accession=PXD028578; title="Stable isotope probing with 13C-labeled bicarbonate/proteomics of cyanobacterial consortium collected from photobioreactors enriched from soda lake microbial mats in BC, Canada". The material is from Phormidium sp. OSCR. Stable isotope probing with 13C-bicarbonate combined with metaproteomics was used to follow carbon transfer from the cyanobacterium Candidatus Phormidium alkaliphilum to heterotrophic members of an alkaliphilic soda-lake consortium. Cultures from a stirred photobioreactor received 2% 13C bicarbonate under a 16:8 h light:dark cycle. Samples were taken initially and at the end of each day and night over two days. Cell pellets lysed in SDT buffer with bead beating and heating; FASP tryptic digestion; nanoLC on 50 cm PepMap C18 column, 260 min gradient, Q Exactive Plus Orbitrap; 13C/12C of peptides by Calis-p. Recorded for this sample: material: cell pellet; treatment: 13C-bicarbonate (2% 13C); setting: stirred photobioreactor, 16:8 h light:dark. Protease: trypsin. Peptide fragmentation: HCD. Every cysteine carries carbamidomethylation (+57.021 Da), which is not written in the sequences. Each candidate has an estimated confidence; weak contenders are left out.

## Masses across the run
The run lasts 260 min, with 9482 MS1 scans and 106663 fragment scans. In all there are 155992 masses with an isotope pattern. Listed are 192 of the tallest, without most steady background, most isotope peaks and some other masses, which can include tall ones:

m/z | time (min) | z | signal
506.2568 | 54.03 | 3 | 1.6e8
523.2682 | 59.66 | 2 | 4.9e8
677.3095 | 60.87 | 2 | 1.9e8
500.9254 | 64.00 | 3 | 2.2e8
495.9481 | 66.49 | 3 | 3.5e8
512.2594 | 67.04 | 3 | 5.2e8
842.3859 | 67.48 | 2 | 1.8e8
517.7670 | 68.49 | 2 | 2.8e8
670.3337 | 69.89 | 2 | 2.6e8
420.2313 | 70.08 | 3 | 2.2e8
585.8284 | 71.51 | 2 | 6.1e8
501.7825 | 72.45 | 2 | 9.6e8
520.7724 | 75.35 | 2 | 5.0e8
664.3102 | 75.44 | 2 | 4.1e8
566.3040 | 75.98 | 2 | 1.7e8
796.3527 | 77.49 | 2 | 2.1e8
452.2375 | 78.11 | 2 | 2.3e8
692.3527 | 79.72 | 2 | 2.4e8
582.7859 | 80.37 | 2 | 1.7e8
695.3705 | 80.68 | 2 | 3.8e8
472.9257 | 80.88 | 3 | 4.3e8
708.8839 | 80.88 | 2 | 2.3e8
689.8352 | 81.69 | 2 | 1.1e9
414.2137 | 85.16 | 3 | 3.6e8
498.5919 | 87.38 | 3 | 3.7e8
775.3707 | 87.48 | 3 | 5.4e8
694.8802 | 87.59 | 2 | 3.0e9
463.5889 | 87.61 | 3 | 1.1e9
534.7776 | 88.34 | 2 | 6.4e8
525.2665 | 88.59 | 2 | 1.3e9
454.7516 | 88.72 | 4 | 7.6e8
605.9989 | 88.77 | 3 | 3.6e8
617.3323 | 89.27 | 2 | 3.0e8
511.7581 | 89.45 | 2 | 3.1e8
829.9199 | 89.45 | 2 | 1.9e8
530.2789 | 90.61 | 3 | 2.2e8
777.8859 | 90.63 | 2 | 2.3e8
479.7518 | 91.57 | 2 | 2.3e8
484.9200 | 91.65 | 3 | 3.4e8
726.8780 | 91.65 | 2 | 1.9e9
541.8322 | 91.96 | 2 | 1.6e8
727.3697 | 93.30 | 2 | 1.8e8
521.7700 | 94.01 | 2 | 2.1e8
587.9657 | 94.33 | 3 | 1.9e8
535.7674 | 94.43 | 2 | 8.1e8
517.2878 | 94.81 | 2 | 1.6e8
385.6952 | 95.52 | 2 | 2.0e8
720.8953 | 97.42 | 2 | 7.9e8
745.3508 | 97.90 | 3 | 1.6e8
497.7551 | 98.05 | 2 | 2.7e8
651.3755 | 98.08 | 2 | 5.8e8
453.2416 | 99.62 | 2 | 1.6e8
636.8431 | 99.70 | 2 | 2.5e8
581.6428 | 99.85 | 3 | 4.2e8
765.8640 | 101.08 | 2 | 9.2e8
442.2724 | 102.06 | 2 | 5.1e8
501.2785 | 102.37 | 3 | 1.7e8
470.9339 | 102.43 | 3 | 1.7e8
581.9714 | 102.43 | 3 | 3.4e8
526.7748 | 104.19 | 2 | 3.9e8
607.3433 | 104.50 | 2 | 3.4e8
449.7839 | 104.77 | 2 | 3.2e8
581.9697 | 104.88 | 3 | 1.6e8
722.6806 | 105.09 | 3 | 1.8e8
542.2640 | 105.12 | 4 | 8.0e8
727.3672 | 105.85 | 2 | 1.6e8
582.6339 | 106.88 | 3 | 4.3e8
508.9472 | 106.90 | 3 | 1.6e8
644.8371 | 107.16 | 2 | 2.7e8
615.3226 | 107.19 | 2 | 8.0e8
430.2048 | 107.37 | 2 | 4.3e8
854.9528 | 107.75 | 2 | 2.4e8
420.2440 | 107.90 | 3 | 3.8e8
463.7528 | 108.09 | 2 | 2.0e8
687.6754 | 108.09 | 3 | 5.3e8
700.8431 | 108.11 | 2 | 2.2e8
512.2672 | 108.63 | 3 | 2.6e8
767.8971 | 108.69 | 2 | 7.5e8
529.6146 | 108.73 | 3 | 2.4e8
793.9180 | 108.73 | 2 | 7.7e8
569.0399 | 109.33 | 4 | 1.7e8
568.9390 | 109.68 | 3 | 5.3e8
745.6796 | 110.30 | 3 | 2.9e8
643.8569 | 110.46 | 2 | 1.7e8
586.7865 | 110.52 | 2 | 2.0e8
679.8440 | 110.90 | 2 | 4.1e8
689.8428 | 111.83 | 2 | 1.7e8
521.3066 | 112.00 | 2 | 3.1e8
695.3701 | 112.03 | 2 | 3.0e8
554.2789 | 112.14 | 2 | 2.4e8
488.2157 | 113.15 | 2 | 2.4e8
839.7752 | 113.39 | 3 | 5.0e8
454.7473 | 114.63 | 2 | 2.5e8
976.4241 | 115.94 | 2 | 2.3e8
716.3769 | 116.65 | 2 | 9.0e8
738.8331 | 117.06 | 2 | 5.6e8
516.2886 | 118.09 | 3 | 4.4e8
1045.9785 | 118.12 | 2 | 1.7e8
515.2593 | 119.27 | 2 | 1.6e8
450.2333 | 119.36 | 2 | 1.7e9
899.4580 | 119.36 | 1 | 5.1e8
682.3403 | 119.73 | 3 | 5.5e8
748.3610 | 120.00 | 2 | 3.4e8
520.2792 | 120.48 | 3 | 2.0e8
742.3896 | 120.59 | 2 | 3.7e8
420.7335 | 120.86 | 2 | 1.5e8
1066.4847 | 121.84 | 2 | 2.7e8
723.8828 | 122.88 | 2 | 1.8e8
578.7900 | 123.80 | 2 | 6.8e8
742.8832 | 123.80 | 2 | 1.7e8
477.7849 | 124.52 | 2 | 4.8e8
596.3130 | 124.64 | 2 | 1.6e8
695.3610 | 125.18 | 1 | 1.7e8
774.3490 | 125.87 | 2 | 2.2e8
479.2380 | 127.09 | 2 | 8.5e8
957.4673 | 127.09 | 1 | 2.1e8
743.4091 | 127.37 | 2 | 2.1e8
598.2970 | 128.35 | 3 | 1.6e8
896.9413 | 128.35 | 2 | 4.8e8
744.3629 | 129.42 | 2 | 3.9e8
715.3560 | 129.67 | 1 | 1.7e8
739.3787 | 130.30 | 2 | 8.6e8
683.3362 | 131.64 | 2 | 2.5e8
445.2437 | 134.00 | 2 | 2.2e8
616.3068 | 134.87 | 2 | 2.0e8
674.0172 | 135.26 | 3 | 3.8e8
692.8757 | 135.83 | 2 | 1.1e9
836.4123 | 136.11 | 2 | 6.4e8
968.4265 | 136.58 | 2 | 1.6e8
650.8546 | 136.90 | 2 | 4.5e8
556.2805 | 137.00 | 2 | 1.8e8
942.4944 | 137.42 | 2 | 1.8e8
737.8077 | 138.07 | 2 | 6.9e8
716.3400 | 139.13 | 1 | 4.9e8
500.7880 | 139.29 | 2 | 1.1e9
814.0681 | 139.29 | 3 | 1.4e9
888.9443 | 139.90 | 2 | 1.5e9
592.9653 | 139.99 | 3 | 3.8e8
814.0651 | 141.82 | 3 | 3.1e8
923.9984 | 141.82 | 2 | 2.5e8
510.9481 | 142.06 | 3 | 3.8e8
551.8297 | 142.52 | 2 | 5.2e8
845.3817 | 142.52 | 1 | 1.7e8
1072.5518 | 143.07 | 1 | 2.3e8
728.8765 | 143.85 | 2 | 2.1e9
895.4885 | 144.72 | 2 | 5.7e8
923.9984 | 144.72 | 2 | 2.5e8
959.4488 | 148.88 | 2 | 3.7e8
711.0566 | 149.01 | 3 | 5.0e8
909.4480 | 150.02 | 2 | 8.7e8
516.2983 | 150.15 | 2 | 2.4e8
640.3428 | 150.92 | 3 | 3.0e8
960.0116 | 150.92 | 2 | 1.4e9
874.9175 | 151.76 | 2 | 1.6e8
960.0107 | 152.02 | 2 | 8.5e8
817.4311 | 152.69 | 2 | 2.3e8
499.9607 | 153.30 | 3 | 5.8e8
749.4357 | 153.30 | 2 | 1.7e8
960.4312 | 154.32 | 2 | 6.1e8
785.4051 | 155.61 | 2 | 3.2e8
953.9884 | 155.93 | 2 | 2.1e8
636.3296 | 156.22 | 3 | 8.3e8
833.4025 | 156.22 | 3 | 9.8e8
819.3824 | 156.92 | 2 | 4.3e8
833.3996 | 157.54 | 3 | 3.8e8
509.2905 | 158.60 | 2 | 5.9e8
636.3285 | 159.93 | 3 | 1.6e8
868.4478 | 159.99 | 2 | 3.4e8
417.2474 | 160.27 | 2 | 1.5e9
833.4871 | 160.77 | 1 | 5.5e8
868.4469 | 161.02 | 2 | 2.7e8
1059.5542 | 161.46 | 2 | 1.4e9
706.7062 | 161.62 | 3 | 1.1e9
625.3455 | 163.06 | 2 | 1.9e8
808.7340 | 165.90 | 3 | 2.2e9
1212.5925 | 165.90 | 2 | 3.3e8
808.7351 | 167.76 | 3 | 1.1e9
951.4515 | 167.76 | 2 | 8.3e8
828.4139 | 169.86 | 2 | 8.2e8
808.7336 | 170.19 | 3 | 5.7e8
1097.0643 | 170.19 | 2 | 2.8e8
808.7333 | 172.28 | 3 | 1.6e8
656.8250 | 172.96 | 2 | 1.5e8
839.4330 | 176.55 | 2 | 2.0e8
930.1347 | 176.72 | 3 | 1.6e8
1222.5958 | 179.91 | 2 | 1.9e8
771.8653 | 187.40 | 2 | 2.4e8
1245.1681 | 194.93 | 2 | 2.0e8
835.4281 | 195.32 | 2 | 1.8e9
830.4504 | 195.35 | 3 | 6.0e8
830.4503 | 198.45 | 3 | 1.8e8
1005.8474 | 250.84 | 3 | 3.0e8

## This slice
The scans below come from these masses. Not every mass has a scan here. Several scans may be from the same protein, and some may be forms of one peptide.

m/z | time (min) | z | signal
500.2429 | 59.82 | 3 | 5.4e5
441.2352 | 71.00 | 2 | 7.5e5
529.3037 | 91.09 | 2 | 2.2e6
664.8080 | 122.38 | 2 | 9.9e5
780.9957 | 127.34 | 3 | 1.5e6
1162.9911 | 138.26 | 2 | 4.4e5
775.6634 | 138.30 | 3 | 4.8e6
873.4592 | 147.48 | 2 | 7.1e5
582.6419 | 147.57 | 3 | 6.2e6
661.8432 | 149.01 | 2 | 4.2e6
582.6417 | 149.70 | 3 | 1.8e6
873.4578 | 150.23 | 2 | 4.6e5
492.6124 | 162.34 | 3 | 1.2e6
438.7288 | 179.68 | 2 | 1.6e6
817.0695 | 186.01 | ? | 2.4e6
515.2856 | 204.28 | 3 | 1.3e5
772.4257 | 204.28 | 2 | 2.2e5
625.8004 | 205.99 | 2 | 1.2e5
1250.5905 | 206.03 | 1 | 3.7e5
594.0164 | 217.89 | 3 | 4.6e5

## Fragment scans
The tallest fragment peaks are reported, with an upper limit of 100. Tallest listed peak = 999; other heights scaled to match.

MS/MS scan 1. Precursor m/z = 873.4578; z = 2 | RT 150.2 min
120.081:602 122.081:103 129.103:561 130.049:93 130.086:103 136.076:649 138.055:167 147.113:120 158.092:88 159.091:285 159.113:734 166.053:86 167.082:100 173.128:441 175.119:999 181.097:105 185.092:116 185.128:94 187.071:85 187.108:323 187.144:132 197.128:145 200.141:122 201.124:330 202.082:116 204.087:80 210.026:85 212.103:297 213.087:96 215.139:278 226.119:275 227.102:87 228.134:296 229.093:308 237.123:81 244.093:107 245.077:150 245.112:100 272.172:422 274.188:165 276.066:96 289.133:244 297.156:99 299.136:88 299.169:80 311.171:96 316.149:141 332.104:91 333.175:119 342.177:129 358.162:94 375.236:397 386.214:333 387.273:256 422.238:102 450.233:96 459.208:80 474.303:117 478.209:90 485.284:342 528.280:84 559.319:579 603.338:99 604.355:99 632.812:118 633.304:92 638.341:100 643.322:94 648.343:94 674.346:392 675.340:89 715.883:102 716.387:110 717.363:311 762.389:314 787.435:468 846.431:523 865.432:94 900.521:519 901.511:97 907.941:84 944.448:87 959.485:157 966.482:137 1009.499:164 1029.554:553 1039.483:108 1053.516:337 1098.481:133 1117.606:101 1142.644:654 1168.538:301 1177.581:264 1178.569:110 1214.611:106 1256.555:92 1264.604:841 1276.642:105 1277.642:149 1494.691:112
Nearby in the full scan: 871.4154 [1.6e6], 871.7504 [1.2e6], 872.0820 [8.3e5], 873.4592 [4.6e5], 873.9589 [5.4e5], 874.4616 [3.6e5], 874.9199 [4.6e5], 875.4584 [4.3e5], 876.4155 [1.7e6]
Labelled peaks: 175.119 (y1+ +R), 274.188 (y2+ +V), 387.273 (y3+ +I), 559.319 (y5+ +GD), 674.346 (y6+ +D), 787.435 (y7+ +L), 900.521 (y8+ +I), 1029.554 (y9+ +E), 1142.644 (y10+ +L), 715.883 (y12++ +CK), 201.124 (b2+ +SL), 316.149 (b3+ +D), 717.363 (b6+ +CKL), 959.485 (b8+ +EI), 158.092 (y1-NH3+), 528.280 (b9-NH3++), 173.128 (a2+), 716.387 (y12++ isotope)
Suggested sequence: SLDCKLEILDGDIVR, almost certain, 99%

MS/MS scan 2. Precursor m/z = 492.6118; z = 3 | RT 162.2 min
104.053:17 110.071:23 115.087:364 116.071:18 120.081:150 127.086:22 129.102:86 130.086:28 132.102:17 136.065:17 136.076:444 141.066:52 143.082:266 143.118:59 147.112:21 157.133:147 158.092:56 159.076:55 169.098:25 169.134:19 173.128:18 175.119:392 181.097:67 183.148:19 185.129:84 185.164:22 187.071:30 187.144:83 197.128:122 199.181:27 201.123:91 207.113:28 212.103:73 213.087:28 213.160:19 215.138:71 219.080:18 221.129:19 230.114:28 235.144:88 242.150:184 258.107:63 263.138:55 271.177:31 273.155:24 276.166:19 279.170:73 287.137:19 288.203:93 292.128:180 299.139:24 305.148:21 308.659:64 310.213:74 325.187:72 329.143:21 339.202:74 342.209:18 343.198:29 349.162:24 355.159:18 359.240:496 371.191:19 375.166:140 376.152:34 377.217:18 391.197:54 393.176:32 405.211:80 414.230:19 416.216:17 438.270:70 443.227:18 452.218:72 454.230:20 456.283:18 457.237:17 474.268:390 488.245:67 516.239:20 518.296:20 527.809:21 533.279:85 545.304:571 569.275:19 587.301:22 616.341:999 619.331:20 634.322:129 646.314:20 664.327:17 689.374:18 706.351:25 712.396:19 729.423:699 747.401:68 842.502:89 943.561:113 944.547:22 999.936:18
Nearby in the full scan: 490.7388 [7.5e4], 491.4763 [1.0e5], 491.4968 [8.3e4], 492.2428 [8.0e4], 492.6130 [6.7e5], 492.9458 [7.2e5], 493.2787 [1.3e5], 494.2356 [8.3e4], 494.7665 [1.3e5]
Labelled peaks: 175.119 (y1+ +R), 288.203 (y2+ +L), 359.240 (y3+ +A), 474.268 (y4+ +D), 545.304 (y5+ +A), 273.155 (y5++), 616.341 (y6+ +A), 729.423 (y7+ +L), 842.502 (y8+ +L), 943.561 (y9+ +T), 143.082 (b2+ +AA), 242.150 (b3+ +V), 405.211 (b4+ +Y), 634.322 (b6+ +QT), 747.401 (b7+ +L), 158.092 (y1-NH3+), 271.177 (y2-NH3+), 342.209 (y3-NH3+), 457.237 (y4-NH3+), 712.396 (y7-NH3+), 516.239 (b5-NH3+), 115.087 (a2+), 377.217 (a4+), 157.133 (int. LA-CO), 159.076 (int. AD-CO), 185.129 (int. LA), 187.071 (int. AD), 187.144 (int. TL-CO), 197.128 (int. TL-H2O), 212.103 (int. QT-H2O), 215.138 (int. TL), 230.114 (int. QT), 235.144 (int. VY-CO), 258.107 (int. AAD), 263.138 (int. VY), 292.128 (int. YQ), 325.187 (int. QTL-H2O), 329.143 (int. AADA), 343.198 (int. QTL), 371.191 (int. LAAD), 375.166 (int. YQT-H2O), 391.197 (int. VYQ), 393.176 (int. YQT), 456.283 (int. QTLL), 136.076 (imm(Y))
Suggested sequence: AAVYQTLLAADALR, almost certain, 99%

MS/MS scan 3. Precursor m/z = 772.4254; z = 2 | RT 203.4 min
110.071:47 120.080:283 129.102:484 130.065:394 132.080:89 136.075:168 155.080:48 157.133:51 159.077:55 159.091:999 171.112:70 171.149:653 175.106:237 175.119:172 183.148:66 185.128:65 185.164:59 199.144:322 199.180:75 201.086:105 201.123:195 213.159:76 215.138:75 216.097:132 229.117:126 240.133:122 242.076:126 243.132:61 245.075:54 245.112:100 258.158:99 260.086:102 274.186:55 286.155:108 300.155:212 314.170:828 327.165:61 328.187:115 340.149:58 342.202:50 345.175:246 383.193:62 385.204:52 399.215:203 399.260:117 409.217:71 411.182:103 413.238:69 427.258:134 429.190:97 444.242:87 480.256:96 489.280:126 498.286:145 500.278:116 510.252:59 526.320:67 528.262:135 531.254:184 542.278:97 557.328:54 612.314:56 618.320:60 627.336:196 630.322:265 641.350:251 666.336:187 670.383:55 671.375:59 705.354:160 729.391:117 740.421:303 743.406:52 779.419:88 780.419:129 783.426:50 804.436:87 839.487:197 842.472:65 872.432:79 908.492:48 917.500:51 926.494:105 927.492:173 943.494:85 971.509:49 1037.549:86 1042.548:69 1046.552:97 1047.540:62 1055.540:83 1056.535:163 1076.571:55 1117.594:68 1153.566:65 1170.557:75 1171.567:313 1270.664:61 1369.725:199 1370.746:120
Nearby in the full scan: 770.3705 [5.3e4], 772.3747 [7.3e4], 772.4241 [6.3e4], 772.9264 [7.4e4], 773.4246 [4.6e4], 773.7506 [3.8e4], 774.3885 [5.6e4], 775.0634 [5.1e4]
Labelled peaks: 175.106 (y2+ +VG), 489.280 (y4+ +KW), 618.320 (y5+ +E), 705.354 (y6+ +S), 804.436 (y7+ +V), 917.500 (y8+ +L), 1046.552 (y9+ +E), 1117.594 (y10+ +A), 199.144 (b2+ +VV), 314.170 (b3+ +D), 427.258 (b4+ +L), 498.286 (b5+ +A), 627.336 (b6+ +E), 740.421 (b7+ +L), 839.487 (b8+ +V), 1369.725 (b12+), 908.492 (b9-H2O+), 1037.549 (b10-H2O+), 171.149 (a2+), 399.260 (a4+), 300.155 (int. DLA), 327.165 (int. SEK-H2O), 328.187 (int. VDL), 342.202 (int. ELV), 345.175 (int. SEK), 413.238 (int. AELV), 444.242 (int. VSEK), 531.254 (int. SEKW), 159.091 (imm(W))
Suggested sequence: VVDLAELVSEKWVG, almost certain, 99%

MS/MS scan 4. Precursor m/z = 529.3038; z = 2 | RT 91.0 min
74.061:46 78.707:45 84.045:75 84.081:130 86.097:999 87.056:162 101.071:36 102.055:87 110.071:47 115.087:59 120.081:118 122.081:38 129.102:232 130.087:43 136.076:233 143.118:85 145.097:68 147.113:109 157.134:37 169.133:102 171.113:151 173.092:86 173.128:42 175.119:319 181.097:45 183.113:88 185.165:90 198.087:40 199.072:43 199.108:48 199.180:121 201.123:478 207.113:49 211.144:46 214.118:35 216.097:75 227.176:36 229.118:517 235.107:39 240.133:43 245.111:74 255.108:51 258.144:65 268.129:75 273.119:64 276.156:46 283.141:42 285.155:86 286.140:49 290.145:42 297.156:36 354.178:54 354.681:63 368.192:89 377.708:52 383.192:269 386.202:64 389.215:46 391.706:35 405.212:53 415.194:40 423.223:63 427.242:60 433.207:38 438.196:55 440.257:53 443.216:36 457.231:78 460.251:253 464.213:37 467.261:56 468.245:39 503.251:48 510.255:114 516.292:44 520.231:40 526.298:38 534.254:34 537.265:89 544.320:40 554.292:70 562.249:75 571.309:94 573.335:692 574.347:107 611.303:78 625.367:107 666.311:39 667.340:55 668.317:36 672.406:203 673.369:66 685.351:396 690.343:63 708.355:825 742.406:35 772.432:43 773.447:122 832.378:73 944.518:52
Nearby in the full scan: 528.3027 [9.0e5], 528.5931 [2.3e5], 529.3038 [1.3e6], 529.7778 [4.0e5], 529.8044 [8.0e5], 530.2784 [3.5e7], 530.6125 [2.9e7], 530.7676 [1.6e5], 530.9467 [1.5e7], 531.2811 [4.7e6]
Labelled peaks: 175.119 (y1+ +R), 290.145 (y2+ +D), 389.215 (y3+ +V), 460.251 (y4+ +A), 573.335 (y5+ +I), 672.406 (y6+ +V), 773.447 (y7+ +T), 944.518 (y9+ +GN), 171.113 (b2+ +LG), 285.155 (b3+ +N), 386.202 (b4+ +T), 273.119 (y2-NH3+), 268.129 (b3-NH3+), 368.192 (b4-H2O+), 467.261 (b5-H2O+), 468.245 (b5-NH3+), 143.118 (a2+), 286.140 (int. AVD), 74.061 (imm(T)), 86.097 (imm(L/I)), 87.056 (imm(N))
Suggested sequence: LGNTVIAVDR, almost certain, 99%
Probably mixed in: VEVDKNPVPTSFEK, charge 3, m/z 530.28; its peaks: 147.113 (y1+), 229.118 (b2+), 276.156 (y2+), 423.223 (y3+), 443.216 (b4+), 510.255 (y4+), 571.309 (b5+), 611.303 (y5+), 685.351 (b6+), 708.355 (y6+)

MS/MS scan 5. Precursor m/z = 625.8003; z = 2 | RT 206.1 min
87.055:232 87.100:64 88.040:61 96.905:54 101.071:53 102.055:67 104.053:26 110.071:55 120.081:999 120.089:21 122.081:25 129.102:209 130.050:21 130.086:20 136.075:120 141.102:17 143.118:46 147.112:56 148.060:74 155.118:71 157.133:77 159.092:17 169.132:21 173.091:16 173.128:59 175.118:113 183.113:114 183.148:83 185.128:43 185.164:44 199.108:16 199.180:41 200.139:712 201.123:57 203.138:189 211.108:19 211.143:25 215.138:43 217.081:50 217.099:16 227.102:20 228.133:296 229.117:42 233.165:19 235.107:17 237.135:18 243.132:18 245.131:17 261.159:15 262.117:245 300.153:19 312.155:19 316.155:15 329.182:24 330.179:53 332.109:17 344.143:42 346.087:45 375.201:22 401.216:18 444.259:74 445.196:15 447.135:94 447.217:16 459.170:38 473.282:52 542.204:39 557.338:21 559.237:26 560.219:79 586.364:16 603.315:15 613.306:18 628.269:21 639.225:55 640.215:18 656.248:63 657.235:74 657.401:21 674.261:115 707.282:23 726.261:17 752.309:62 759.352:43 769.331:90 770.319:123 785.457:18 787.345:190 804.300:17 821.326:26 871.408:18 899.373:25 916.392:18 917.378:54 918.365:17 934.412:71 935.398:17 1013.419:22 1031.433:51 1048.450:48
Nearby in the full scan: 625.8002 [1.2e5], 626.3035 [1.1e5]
Labelled peaks: 203.138 (y2+ +IA), 228.133 (b2+ +NL), 329.182 (b3+ +T), 559.237 (b5+ +DD), 674.261 (b6+ +D), 787.345 (b7+ +L), 934.412 (b8+ +F), 1048.450 (b9+ +N), 185.128 (y2-H2O+), 300.153 (y3-NH3+), 447.217 (y4-NH3+), 211.108 (b2-NH3+), 312.155 (b3-NH3+), 542.204 (b5-NH3+), 656.248 (b6-H2O+), 657.235 (b6-NH3+), 769.331 (b7-H2O+), 770.319 (b7-NH3+), 917.378 (b8-NH3+), 1031.433 (b9-NH3+), 87.055 (a1+), 200.139 (a2+), 759.352 (a7+), 201.123 (int. DL-CO), 215.138 (int. LT), 217.081 (int. TD), 229.117 (int. DL), 233.165 (int. LF-CO), 261.159 (int. LF), 262.117 (int. FN), 332.109 (int. TDD), 344.143 (int. DDL), 346.087 (int. DDD), 375.201 (int. LFN), 447.135 (int. TDDD), 459.170 (int. DDDL), 88.040 (imm(D)), 120.081 (imm(F))
Suggested sequence: NLTDDDLFNIA, almost certain, 99%

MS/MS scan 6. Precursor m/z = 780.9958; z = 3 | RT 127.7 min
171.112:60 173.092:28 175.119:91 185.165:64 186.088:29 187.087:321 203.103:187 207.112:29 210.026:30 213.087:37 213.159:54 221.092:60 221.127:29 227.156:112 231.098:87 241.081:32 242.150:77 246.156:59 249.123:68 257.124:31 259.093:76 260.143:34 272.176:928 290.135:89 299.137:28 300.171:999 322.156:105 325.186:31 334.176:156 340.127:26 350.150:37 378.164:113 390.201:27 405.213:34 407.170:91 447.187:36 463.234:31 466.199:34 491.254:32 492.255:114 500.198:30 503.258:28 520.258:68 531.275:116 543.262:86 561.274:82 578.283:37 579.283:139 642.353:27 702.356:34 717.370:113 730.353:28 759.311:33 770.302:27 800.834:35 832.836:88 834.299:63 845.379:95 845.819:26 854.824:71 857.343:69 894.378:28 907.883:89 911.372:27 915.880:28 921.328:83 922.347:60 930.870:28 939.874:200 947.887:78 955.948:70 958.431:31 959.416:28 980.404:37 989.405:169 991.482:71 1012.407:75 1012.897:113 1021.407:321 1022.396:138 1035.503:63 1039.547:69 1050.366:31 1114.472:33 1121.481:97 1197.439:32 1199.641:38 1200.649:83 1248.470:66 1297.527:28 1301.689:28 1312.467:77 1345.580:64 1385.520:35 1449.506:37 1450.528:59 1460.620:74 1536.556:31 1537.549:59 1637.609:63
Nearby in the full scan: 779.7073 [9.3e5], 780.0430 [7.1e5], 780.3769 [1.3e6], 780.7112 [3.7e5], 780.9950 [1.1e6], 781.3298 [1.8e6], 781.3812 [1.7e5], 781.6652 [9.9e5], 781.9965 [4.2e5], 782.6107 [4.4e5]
Labelled peaks: 834.299 (y7+), 921.328 (y8+ +S), 1050.366 (y9+ +E), 1197.439 (y10+ +F), 1312.467 (y11+ +D), 1449.506 (y12+ +H), 1536.556 (y13+ +S), 1637.609 (y14+ +T), 854.824 (y15++ +A), 911.372 (y16++ +I), 939.874 (y17++ +G), 1021.407 (y18++ +Y), 300.171 (b2+ +IW), 463.234 (b3+ +Y), 520.258 (b4+ +G), 259.093 (y2-H2O+), 1248.470 (y11-CH4SO+), 1385.520 (y12-CH4SO+), 845.819 (y15-H2O++), 907.883 (y17-CH4SO++), 930.870 (y17-H2O++), 989.405 (y18-CH4SO++), 1012.407 (y18-H2O++), 272.176 (a2+), 242.150 (int. GIA), 334.176 (int. YGI), 340.127 (int. SHD), 405.213 (int. YGIA), 407.170 (int. WYG)
Suggested sequence: IWYGIATSHDFESHDGM[+15.9949]TEE, highly likely, 95%

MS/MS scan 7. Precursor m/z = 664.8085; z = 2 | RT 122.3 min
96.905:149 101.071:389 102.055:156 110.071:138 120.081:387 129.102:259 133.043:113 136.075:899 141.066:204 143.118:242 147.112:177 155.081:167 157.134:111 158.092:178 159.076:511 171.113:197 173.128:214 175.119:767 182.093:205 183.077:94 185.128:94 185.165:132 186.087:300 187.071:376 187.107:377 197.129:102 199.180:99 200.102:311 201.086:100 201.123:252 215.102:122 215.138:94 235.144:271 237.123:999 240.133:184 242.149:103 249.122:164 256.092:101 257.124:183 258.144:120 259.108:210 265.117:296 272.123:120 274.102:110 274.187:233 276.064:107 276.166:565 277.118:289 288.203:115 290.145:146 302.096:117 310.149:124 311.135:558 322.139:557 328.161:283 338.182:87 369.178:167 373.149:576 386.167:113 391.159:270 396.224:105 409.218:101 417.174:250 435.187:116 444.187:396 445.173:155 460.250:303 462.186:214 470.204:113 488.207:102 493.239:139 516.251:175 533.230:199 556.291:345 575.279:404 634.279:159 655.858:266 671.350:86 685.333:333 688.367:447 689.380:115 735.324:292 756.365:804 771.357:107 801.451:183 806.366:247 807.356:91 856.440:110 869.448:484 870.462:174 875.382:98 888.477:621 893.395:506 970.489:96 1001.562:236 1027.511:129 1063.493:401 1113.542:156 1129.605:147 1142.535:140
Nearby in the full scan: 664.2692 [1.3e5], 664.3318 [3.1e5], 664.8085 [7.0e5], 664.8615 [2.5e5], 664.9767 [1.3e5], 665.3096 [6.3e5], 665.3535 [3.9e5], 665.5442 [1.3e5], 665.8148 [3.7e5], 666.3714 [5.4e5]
Labelled peaks: 175.119 (y1+ +R), 338.182 (y2+ +Y), 409.218 (y3+ +A), 556.291 (y4+ +F), 685.333 (y5+ +E), 756.365 (y6+ +A), 869.448 (y7+ +L), 970.489 (y8+ +T), 1027.511 (y9+ +G), 1142.535 (y10+ +D), 187.071 (b2+ +GE), 302.096 (b3+ +D), 158.092 (y1-NH3+), 159.076 (a2+), 274.102 (a3+), 102.055 (imm(E)), 120.081 (imm(F)), 136.075 (imm(Y))
Suggested sequence: GEDGTLAEFAYR, almost certain, 99%

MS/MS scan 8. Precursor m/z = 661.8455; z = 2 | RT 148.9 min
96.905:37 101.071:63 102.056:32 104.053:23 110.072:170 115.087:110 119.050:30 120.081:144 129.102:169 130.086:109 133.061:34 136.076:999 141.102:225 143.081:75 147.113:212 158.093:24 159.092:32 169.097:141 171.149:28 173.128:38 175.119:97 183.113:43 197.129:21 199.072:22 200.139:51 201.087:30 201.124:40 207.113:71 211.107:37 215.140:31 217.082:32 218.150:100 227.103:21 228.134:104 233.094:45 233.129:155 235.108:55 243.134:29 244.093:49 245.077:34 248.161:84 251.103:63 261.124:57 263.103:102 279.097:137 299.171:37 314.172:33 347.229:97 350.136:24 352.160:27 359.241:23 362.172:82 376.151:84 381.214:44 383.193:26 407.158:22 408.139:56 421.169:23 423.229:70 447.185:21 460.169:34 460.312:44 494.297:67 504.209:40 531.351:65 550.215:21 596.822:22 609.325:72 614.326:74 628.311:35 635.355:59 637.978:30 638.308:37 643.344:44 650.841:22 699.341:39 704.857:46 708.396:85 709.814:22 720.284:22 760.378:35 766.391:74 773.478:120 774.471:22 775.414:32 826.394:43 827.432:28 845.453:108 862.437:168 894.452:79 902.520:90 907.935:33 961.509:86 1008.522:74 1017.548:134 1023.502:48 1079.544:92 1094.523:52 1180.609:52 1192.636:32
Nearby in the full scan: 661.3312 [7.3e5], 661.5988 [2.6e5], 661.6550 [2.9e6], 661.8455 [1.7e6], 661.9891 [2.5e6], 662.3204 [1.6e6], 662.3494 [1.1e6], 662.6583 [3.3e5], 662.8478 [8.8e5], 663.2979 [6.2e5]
Labelled peaks: 147.113 (y1+ +K), 248.161 (y2+ +T), 347.229 (y3+ +V), 460.312 (y4+ +I), 531.351 (y5+ +A), 773.478 (y7+ +IE), 902.520 (y8+ +E), 1017.548 (y9+ +D), 1180.609 (y10+ +Y), 143.081 (b2+ +AA), 421.169 (b4+ +YD), 550.215 (b5+ +E), 129.102 (y1-H2O+), 130.086 (y1-NH3+), 115.087 (a2+), 314.172 (int. IEA), 350.136 (int. AYD), 408.139 (int. YDE), 102.056 (imm(E)), 136.076 (imm(Y))
Suggested sequence: AAYDEIEAIVTK, almost certain, 99%

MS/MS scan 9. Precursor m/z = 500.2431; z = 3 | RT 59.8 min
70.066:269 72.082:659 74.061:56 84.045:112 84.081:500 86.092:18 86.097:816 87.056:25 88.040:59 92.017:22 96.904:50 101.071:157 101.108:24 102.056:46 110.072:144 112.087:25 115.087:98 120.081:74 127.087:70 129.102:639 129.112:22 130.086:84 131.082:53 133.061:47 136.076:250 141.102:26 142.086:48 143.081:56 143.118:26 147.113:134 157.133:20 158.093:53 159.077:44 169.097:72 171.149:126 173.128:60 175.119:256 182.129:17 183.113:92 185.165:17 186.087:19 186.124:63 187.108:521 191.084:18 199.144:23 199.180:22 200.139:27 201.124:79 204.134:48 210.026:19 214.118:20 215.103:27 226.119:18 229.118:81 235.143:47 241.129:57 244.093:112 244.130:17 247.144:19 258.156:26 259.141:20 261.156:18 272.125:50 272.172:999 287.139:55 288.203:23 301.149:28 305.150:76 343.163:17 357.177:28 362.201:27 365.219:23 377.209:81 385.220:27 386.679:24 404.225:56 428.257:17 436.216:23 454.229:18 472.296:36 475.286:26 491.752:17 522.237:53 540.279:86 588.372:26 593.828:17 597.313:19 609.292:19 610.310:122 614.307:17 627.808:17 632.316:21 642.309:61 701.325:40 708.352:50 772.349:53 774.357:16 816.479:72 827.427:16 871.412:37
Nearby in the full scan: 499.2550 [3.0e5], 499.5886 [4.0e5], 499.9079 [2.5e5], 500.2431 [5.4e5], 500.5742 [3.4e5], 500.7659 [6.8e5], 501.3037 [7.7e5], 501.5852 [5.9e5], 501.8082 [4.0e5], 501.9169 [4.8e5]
Labelled peaks: 175.119 (y1+ +R), 404.225 (y4+ +TGA), 772.349 (y7+ +ACH), 386.679 (y7++), 871.412 (y8+ +V), 436.216 (y8++), 522.237 (y10++ +GD), 229.118 (b2+ +ID), 357.177 (b3+ +Q), 158.093 (y1-NH3+), 201.124 (a2+), 272.125 (int. VGD), 343.163 (int. DQV), 72.082 (imm(V)), 74.061 (imm(T)), 84.045 (imm(Q-NH3)), 86.097 (imm(L/I)), 88.040 (imm(D)), 101.071 (imm(Q)), 110.072 (imm(H)), 112.087 (imm(R-NH3)), 129.112 (imm(R))
Suggested sequence: IDQVGDVACHTGAR, highly likely, 90%

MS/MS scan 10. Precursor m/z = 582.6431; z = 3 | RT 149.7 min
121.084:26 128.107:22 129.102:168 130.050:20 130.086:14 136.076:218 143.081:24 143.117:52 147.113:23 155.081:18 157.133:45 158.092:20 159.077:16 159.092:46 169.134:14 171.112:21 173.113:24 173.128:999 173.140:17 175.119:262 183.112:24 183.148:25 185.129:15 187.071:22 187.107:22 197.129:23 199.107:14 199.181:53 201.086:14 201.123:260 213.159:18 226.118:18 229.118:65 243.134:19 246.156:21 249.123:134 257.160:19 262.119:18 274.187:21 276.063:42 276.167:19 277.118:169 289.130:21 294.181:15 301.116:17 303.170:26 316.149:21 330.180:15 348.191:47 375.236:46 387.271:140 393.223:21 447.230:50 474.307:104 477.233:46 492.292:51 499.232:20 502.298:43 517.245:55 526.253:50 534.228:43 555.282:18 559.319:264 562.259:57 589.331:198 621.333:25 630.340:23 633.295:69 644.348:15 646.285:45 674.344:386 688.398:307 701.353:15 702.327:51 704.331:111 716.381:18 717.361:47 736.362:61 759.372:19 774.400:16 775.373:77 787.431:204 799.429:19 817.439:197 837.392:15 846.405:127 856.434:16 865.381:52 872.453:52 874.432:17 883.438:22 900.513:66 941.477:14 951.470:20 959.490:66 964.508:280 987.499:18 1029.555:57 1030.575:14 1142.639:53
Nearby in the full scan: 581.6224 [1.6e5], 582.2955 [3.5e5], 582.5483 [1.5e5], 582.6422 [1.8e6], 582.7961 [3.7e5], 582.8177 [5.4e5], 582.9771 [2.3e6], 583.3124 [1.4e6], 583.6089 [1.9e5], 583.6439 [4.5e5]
Same neutral mass as scan 1, at another charge. Shared peaks include that scan's y2+, y3+, y5+, y6+, y7+, y8+, y9+ and y10+.
Labelled peaks: 175.119 (y1+ +R), 274.187 (y2+ +V), 387.271 (y3+ +I), 502.298 (y4+ +D), 559.319 (y5+ +G), 674.344 (y6+ +D), 787.431 (y7+ +L), 900.513 (y8+ +I), 1029.555 (y9+ +E), 1142.639 (y10+ +L), 201.123 (b2+ +SL), 316.149 (b3+ +D), 717.361 (b6+ +CKL), 846.405 (b7+ +E), 959.490 (b8+ +I), 158.092 (y1-NH3+), 257.160 (y2-NH3+), 183.112 (b2-H2O+), 941.477 (b8-H2O+), 173.128 (a2+), 213.159 (int. IV), 229.118 (int. LD), 243.134 (int. LE), 276.063 (int. DC), 289.130 (int. CK), 517.245 (int. LDCK)
Suggested sequence: SLDCKLEILDGDIVR, almost certain, 99%

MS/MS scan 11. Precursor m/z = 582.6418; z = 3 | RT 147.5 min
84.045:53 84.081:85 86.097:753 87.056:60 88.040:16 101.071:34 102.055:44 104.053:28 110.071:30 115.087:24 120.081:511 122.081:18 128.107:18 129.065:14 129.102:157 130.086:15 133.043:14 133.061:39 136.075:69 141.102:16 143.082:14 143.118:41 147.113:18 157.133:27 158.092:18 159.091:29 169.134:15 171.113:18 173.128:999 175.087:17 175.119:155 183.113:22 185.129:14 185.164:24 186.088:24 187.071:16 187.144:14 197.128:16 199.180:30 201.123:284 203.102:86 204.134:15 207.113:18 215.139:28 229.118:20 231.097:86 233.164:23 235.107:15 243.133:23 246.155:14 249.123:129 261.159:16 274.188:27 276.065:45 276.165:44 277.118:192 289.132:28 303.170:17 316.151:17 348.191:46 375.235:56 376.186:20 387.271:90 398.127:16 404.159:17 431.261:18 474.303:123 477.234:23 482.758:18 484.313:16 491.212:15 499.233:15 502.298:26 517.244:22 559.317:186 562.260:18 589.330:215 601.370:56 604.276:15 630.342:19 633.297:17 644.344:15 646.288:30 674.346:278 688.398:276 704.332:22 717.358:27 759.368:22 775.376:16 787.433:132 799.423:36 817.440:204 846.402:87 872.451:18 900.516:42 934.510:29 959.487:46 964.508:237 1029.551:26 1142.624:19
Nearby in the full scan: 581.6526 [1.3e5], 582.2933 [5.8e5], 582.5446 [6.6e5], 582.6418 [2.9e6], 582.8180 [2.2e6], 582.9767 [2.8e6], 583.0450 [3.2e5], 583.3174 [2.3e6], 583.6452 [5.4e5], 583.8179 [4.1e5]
The same neutral mass as scan 1, in a different charge state, but 3 min earlier. The peaks in common include scan 1's y1+, y2+, y3+, y5+, y6+, y7+, y8+ and y9+.
Labelled peaks: 175.119 (y1+ +R), 274.188 (y2+ +V), 387.271 (y3+ +I), 502.298 (y4+ +D), 559.317 (y5+ +G), 674.346 (y6+ +D), 787.433 (y7+ +L), 900.516 (y8+ +I), 1029.551 (y9+ +E), 201.123 (b2+ +SL), 316.151 (b3+ +D), 604.276 (b5+ +CK), 717.358 (b6+ +L), 846.402 (b7+ +E), 959.487 (b8+ +I), 158.092 (y1-NH3+), 183.113 (b2-H2O+), 173.128 (a2+), 215.139 (int. LE-CO), 229.118 (int. LD), 243.133 (int. LE), 276.065 (int. DC), 289.132 (int. CK), 404.159 (int. DCK), 484.313 (int. KLEI), 517.244 (int. LDCK), 84.045 (imm(E-H2O)), 84.081 (imm(K-NH3)), 86.097 (imm(L/I)), 88.040 (imm(D)), 102.055 (imm(E)), 133.043 (imm(C(cam)))
Suggested sequence: SLDCKLEILDGDIVR, almost certain, 99%

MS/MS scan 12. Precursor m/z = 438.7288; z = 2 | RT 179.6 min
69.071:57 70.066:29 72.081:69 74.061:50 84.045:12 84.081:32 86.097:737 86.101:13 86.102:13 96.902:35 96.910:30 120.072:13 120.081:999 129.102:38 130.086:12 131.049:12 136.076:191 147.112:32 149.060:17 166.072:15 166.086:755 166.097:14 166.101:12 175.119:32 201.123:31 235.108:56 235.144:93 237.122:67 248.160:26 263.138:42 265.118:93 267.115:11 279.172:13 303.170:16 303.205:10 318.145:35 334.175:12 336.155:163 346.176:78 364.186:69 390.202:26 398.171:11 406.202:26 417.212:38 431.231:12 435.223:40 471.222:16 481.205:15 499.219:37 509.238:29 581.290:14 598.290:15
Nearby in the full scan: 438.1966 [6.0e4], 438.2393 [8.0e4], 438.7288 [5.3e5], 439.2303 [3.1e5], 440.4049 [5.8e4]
Labelled peaks: 166.086 (y1+ +F), 279.172 (y2+ +I), 263.138 (b2+ +YV), 364.186 (b3+ +T), 598.290 (b5+ +YA), 346.176 (b3-H2O+), 509.238 (b4-H2O+), 235.144 (a2+), 201.123 (int. VT), 235.108 (int. YA), 237.122 (int. TY-CO), 265.118 (int. TY), 318.145 (int. TYA-H2O), 336.155 (int. TYA), 435.223 (int. VTYA), 72.081 (imm(V)), 74.061 (imm(T)), 86.097 (imm(L/I)), 120.081 (imm(F)), 136.076 (imm(Y))
Suggested sequence: YVTYAIF, more likely than not, 70%

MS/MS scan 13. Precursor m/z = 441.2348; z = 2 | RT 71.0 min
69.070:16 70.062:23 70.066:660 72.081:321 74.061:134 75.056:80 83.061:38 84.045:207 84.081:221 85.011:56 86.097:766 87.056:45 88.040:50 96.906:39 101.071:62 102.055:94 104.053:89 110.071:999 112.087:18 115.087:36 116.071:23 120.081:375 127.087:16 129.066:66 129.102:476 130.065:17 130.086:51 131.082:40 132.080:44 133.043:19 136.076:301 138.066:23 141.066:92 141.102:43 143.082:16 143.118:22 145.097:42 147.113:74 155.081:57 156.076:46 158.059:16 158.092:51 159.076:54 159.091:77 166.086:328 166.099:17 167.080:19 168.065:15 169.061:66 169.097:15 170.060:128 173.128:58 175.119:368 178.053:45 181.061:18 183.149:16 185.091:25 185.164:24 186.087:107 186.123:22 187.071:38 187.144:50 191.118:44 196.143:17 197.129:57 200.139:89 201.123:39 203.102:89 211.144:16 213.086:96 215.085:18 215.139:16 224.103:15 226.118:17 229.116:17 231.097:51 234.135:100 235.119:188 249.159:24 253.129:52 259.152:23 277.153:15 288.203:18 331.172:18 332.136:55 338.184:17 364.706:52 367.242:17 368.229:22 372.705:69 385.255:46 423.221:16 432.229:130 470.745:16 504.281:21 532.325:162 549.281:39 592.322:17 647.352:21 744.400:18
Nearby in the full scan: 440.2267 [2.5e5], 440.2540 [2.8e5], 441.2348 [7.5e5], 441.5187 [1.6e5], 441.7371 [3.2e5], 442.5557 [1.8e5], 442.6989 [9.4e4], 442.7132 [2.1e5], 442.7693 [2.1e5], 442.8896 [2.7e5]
Labelled peaks: 175.119 (y1+ +R), 288.203 (y2+ +I), 385.255 (y3+ +P), 532.325 (y4+ +F), 647.352 (y5+ +D), 744.400 (y6+ +P), 372.705 (y6++), 235.119 (b2+ +HP), 158.092 (y1-NH3+), 367.242 (y3-H2O+), 368.229 (y3-NH3+), 332.136 (b3-H2O+), 432.229 (precursor-H2O++), 183.149 (int. PI-CO), 185.091 (int. PD-CO), 211.144 (int. PI), 213.086 (int. PD), 70.066 (imm(P)), 86.097 (imm(L/I)), 88.040 (imm(D)), 110.071 (imm(H)), 112.087 (imm(R-NH3)), 120.081 (imm(F))
Suggested sequence: HPDFPIR, almost certain, 99%

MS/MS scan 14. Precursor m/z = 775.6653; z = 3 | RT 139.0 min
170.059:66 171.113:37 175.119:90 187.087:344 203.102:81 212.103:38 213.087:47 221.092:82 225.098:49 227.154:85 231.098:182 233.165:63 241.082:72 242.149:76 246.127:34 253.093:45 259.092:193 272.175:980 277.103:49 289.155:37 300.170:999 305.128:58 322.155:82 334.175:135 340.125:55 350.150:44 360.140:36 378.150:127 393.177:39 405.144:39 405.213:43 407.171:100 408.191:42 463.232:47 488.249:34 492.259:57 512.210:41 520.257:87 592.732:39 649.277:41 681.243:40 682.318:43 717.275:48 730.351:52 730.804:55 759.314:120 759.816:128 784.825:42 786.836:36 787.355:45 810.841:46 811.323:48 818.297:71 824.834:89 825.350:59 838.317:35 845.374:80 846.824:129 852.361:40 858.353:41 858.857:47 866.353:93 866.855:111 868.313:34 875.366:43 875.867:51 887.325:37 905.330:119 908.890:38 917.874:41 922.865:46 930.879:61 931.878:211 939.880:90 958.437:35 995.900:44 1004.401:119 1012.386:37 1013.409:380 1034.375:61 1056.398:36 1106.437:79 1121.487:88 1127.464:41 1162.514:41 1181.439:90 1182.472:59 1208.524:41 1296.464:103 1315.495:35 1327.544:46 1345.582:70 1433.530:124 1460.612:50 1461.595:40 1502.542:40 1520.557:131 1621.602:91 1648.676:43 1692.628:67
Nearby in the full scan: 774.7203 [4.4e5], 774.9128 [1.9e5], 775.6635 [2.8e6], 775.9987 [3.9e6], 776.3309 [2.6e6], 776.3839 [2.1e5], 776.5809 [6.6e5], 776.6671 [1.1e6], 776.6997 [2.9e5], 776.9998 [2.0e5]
Relative to scan 6, the neutral mass is about 15.99 Da lighter. Shared peaks include that scan's b2+, b3+ and b4+. Moved by the same mass: scan 6's y7+ to 818.297, y8+ to 905.330, y9+ to 1034.375, y10+ to 1181.439, y11+ to 1296.464.
Labelled peaks: 277.103 (y2+ +EE), 378.150 (y3+ +T), 681.243 (y6+ +DGM), 818.297 (y7+ +H), 905.330 (y8+ +S), 1034.375 (y9+ +E), 1181.439 (y10+ +F), 1296.464 (y11+ +D), 1433.530 (y12+ +H), 717.275 (y12++), 1520.557 (y13+ +S), 1621.602 (y14+ +T), 1692.628 (y15+ +A), 846.824 (y15++), 931.878 (y17++ +GI), 1013.409 (y18++ +Y), 1106.437 (y19++ +W), 300.170 (b2+ +IW), 463.232 (b3+ +Y), 520.257 (b4+ +G), 908.890 (b16++), 259.092 (y2-H2O+), 360.140 (y3-H2O+), 887.325 (y8-H2O+), 1502.542 (y13-H2O+), 922.865 (y17-H2O++), 1004.401 (y18-H2O++), 272.175 (a2+), 492.259 (a4+), 171.113 (int. GI), 203.102 (int. TE-CO), 213.087 (int. TE-H2O), 221.092 (int. YG), 225.098 (int. SH), 231.098 (int. TE), 242.149 (int. GIA), 253.093 (int. HD), 322.155 (int. WY-CO), 334.175 (int. YGI), 340.125 (int. SHD), 350.150 (int. WY), 405.144 (int. DGMT), 405.213 (int. YGIA), 407.171 (int. WYG)
Suggested sequence: IWYGIATSHDFESHDGMTEE, almost certain, 99%

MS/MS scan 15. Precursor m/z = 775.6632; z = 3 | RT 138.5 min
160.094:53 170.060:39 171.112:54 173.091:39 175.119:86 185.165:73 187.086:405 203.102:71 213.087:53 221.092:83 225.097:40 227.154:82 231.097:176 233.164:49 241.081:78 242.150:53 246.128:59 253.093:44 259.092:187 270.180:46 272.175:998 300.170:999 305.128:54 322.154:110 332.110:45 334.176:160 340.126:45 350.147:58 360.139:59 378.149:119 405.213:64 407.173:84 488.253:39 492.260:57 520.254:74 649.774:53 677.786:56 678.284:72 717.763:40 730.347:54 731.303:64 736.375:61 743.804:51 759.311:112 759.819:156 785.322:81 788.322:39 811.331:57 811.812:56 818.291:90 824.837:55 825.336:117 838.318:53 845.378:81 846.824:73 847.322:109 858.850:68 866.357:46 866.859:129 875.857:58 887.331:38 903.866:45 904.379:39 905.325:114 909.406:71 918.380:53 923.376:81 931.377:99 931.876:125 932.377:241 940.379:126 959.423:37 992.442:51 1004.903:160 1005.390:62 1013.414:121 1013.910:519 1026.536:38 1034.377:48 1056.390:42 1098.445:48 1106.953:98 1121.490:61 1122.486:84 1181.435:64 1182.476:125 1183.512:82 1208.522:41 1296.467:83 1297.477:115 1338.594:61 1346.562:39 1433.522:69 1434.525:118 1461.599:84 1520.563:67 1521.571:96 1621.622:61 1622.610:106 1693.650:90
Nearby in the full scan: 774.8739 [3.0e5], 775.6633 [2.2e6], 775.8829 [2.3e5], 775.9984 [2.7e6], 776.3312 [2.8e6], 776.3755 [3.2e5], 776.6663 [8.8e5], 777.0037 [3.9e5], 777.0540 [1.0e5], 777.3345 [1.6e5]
The same precursor as scan 14. Shared peaks include scan 14's y10+, y11+, y12+, y13+, y14+, y15++, y17++ and y18++.
Labelled peaks: 378.149 (y3+ +TEE), 818.291 (y7+), 905.325 (y8+ +S), 1034.377 (y9+ +E), 1181.435 (y10+ +F), 1296.467 (y11+ +D), 1433.522 (y12+ +H), 1520.563 (y13+ +S), 1621.622 (y14+ +T), 846.824 (y15++ +A), 931.876 (y17++ +GI), 1013.414 (y18++ +Y), 300.170 (b2+ +IW), 520.254 (b4+ +YG), 259.092 (y2-H2O+), 360.139 (y3-H2O+), 887.331 (y8-H2O+), 272.175 (a2+), 492.260 (a4+), 242.150 (int. GIA), 334.176 (int. YGI), 340.126 (int. SHD), 405.213 (int. YGIA), 407.173 (int. WYG), 847.322 (y15++ isotope), 932.377 (y17++ isotope), 1297.477 (y11+ isotope), 1434.525 (y12+ isotope), 1521.571 (y13+ isotope)
Suggested sequence: IWYGIATSHDFESHDGMTEE, almost certain, 99%

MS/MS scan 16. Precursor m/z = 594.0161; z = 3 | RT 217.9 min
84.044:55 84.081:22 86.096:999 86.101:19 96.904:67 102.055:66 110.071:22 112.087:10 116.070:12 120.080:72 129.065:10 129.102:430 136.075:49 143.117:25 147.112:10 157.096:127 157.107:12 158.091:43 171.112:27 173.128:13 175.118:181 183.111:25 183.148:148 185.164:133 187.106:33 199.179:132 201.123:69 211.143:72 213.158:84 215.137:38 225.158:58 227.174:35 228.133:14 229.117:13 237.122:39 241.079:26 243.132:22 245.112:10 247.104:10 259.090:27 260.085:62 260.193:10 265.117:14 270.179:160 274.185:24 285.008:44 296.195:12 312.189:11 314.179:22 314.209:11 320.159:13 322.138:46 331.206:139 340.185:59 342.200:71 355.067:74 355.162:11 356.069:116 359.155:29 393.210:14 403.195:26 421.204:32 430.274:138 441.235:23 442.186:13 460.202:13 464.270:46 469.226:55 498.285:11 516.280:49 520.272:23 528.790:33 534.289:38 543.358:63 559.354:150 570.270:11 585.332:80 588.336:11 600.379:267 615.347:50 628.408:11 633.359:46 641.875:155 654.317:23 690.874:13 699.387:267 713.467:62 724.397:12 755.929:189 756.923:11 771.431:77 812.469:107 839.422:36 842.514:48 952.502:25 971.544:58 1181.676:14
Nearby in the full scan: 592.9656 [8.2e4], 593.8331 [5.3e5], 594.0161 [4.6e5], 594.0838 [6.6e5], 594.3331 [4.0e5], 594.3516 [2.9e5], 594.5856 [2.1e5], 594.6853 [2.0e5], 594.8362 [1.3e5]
Labelled peaks: 175.118 (y1+ +R), 559.354 (y5+), 771.431 (y7+ +PD), 464.270 (y8++ +R), 528.790 (y9++ +E), 585.332 (y10++ +L), 641.875 (y11++ +L), 699.387 (y12++ +D), 755.929 (y13++ +L), 812.469 (y14++ +L), 157.096 (b2+ +GV), 270.179 (b3+ +L), 498.285 (b5+ +LD), 157.107 (y1-H2O+), 158.091 (y1-NH3+), 520.272 (y9-NH3++), 633.359 (y11-NH3++), 690.874 (y12-NH3++), 129.102 (a2+), 588.336 (precursor-NH3+++), 143.117 (int. LG-CO), 171.112 (int. LG), 185.164 (int. VL-CO), 199.179 (int. LL-CO), 201.123 (int. LD-CO), 213.158 (int. VL), 215.137 (int. TL), 227.174 (int. LL), 229.117 (int. LD), 243.132 (int. LE), 342.200 (int. LLD), 84.044 (imm(E-H2O)), 86.096 (imm(L/I)), 102.055 (imm(E)), 112.087 (imm(R-NH3))
Suggested sequence: GVLLDLLERPDLGTLR, almost certain, 99%

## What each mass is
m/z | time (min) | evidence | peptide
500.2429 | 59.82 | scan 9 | IDQVGDVACHTGAR
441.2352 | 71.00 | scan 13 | HPDFPIR
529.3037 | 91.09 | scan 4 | LGNTVIAVDR
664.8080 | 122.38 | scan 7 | GEDGTLAEFAYR
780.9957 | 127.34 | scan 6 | IWYGIATSHDFESHDGM[+15.9949]TEE
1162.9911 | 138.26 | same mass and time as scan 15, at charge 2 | IWYGIATSHDFESHDGMTEE
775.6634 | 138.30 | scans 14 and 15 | IWYGIATSHDFESHDGMTEE
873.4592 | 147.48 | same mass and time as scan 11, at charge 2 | SLDCKLEILDGDIVR
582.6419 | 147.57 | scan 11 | SLDCKLEILDGDIVR
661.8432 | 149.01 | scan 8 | AAYDEIEAIVTK
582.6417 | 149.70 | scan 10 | SLDCKLEILDGDIVR
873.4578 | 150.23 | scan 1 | SLDCKLEILDGDIVR
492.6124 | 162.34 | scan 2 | AAVYQTLLAADALR
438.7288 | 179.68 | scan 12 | YVTYAIF (uncertain)
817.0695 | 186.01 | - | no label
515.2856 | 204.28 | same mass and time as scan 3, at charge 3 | VVDLAELVSEKWVG
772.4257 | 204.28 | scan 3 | VVDLAELVSEKWVG
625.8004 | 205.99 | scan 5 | NLTDDDLFNIA
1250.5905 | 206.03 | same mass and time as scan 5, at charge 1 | NLTDDDLFNIA
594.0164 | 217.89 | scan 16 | GVLLDLLERPDLGTLR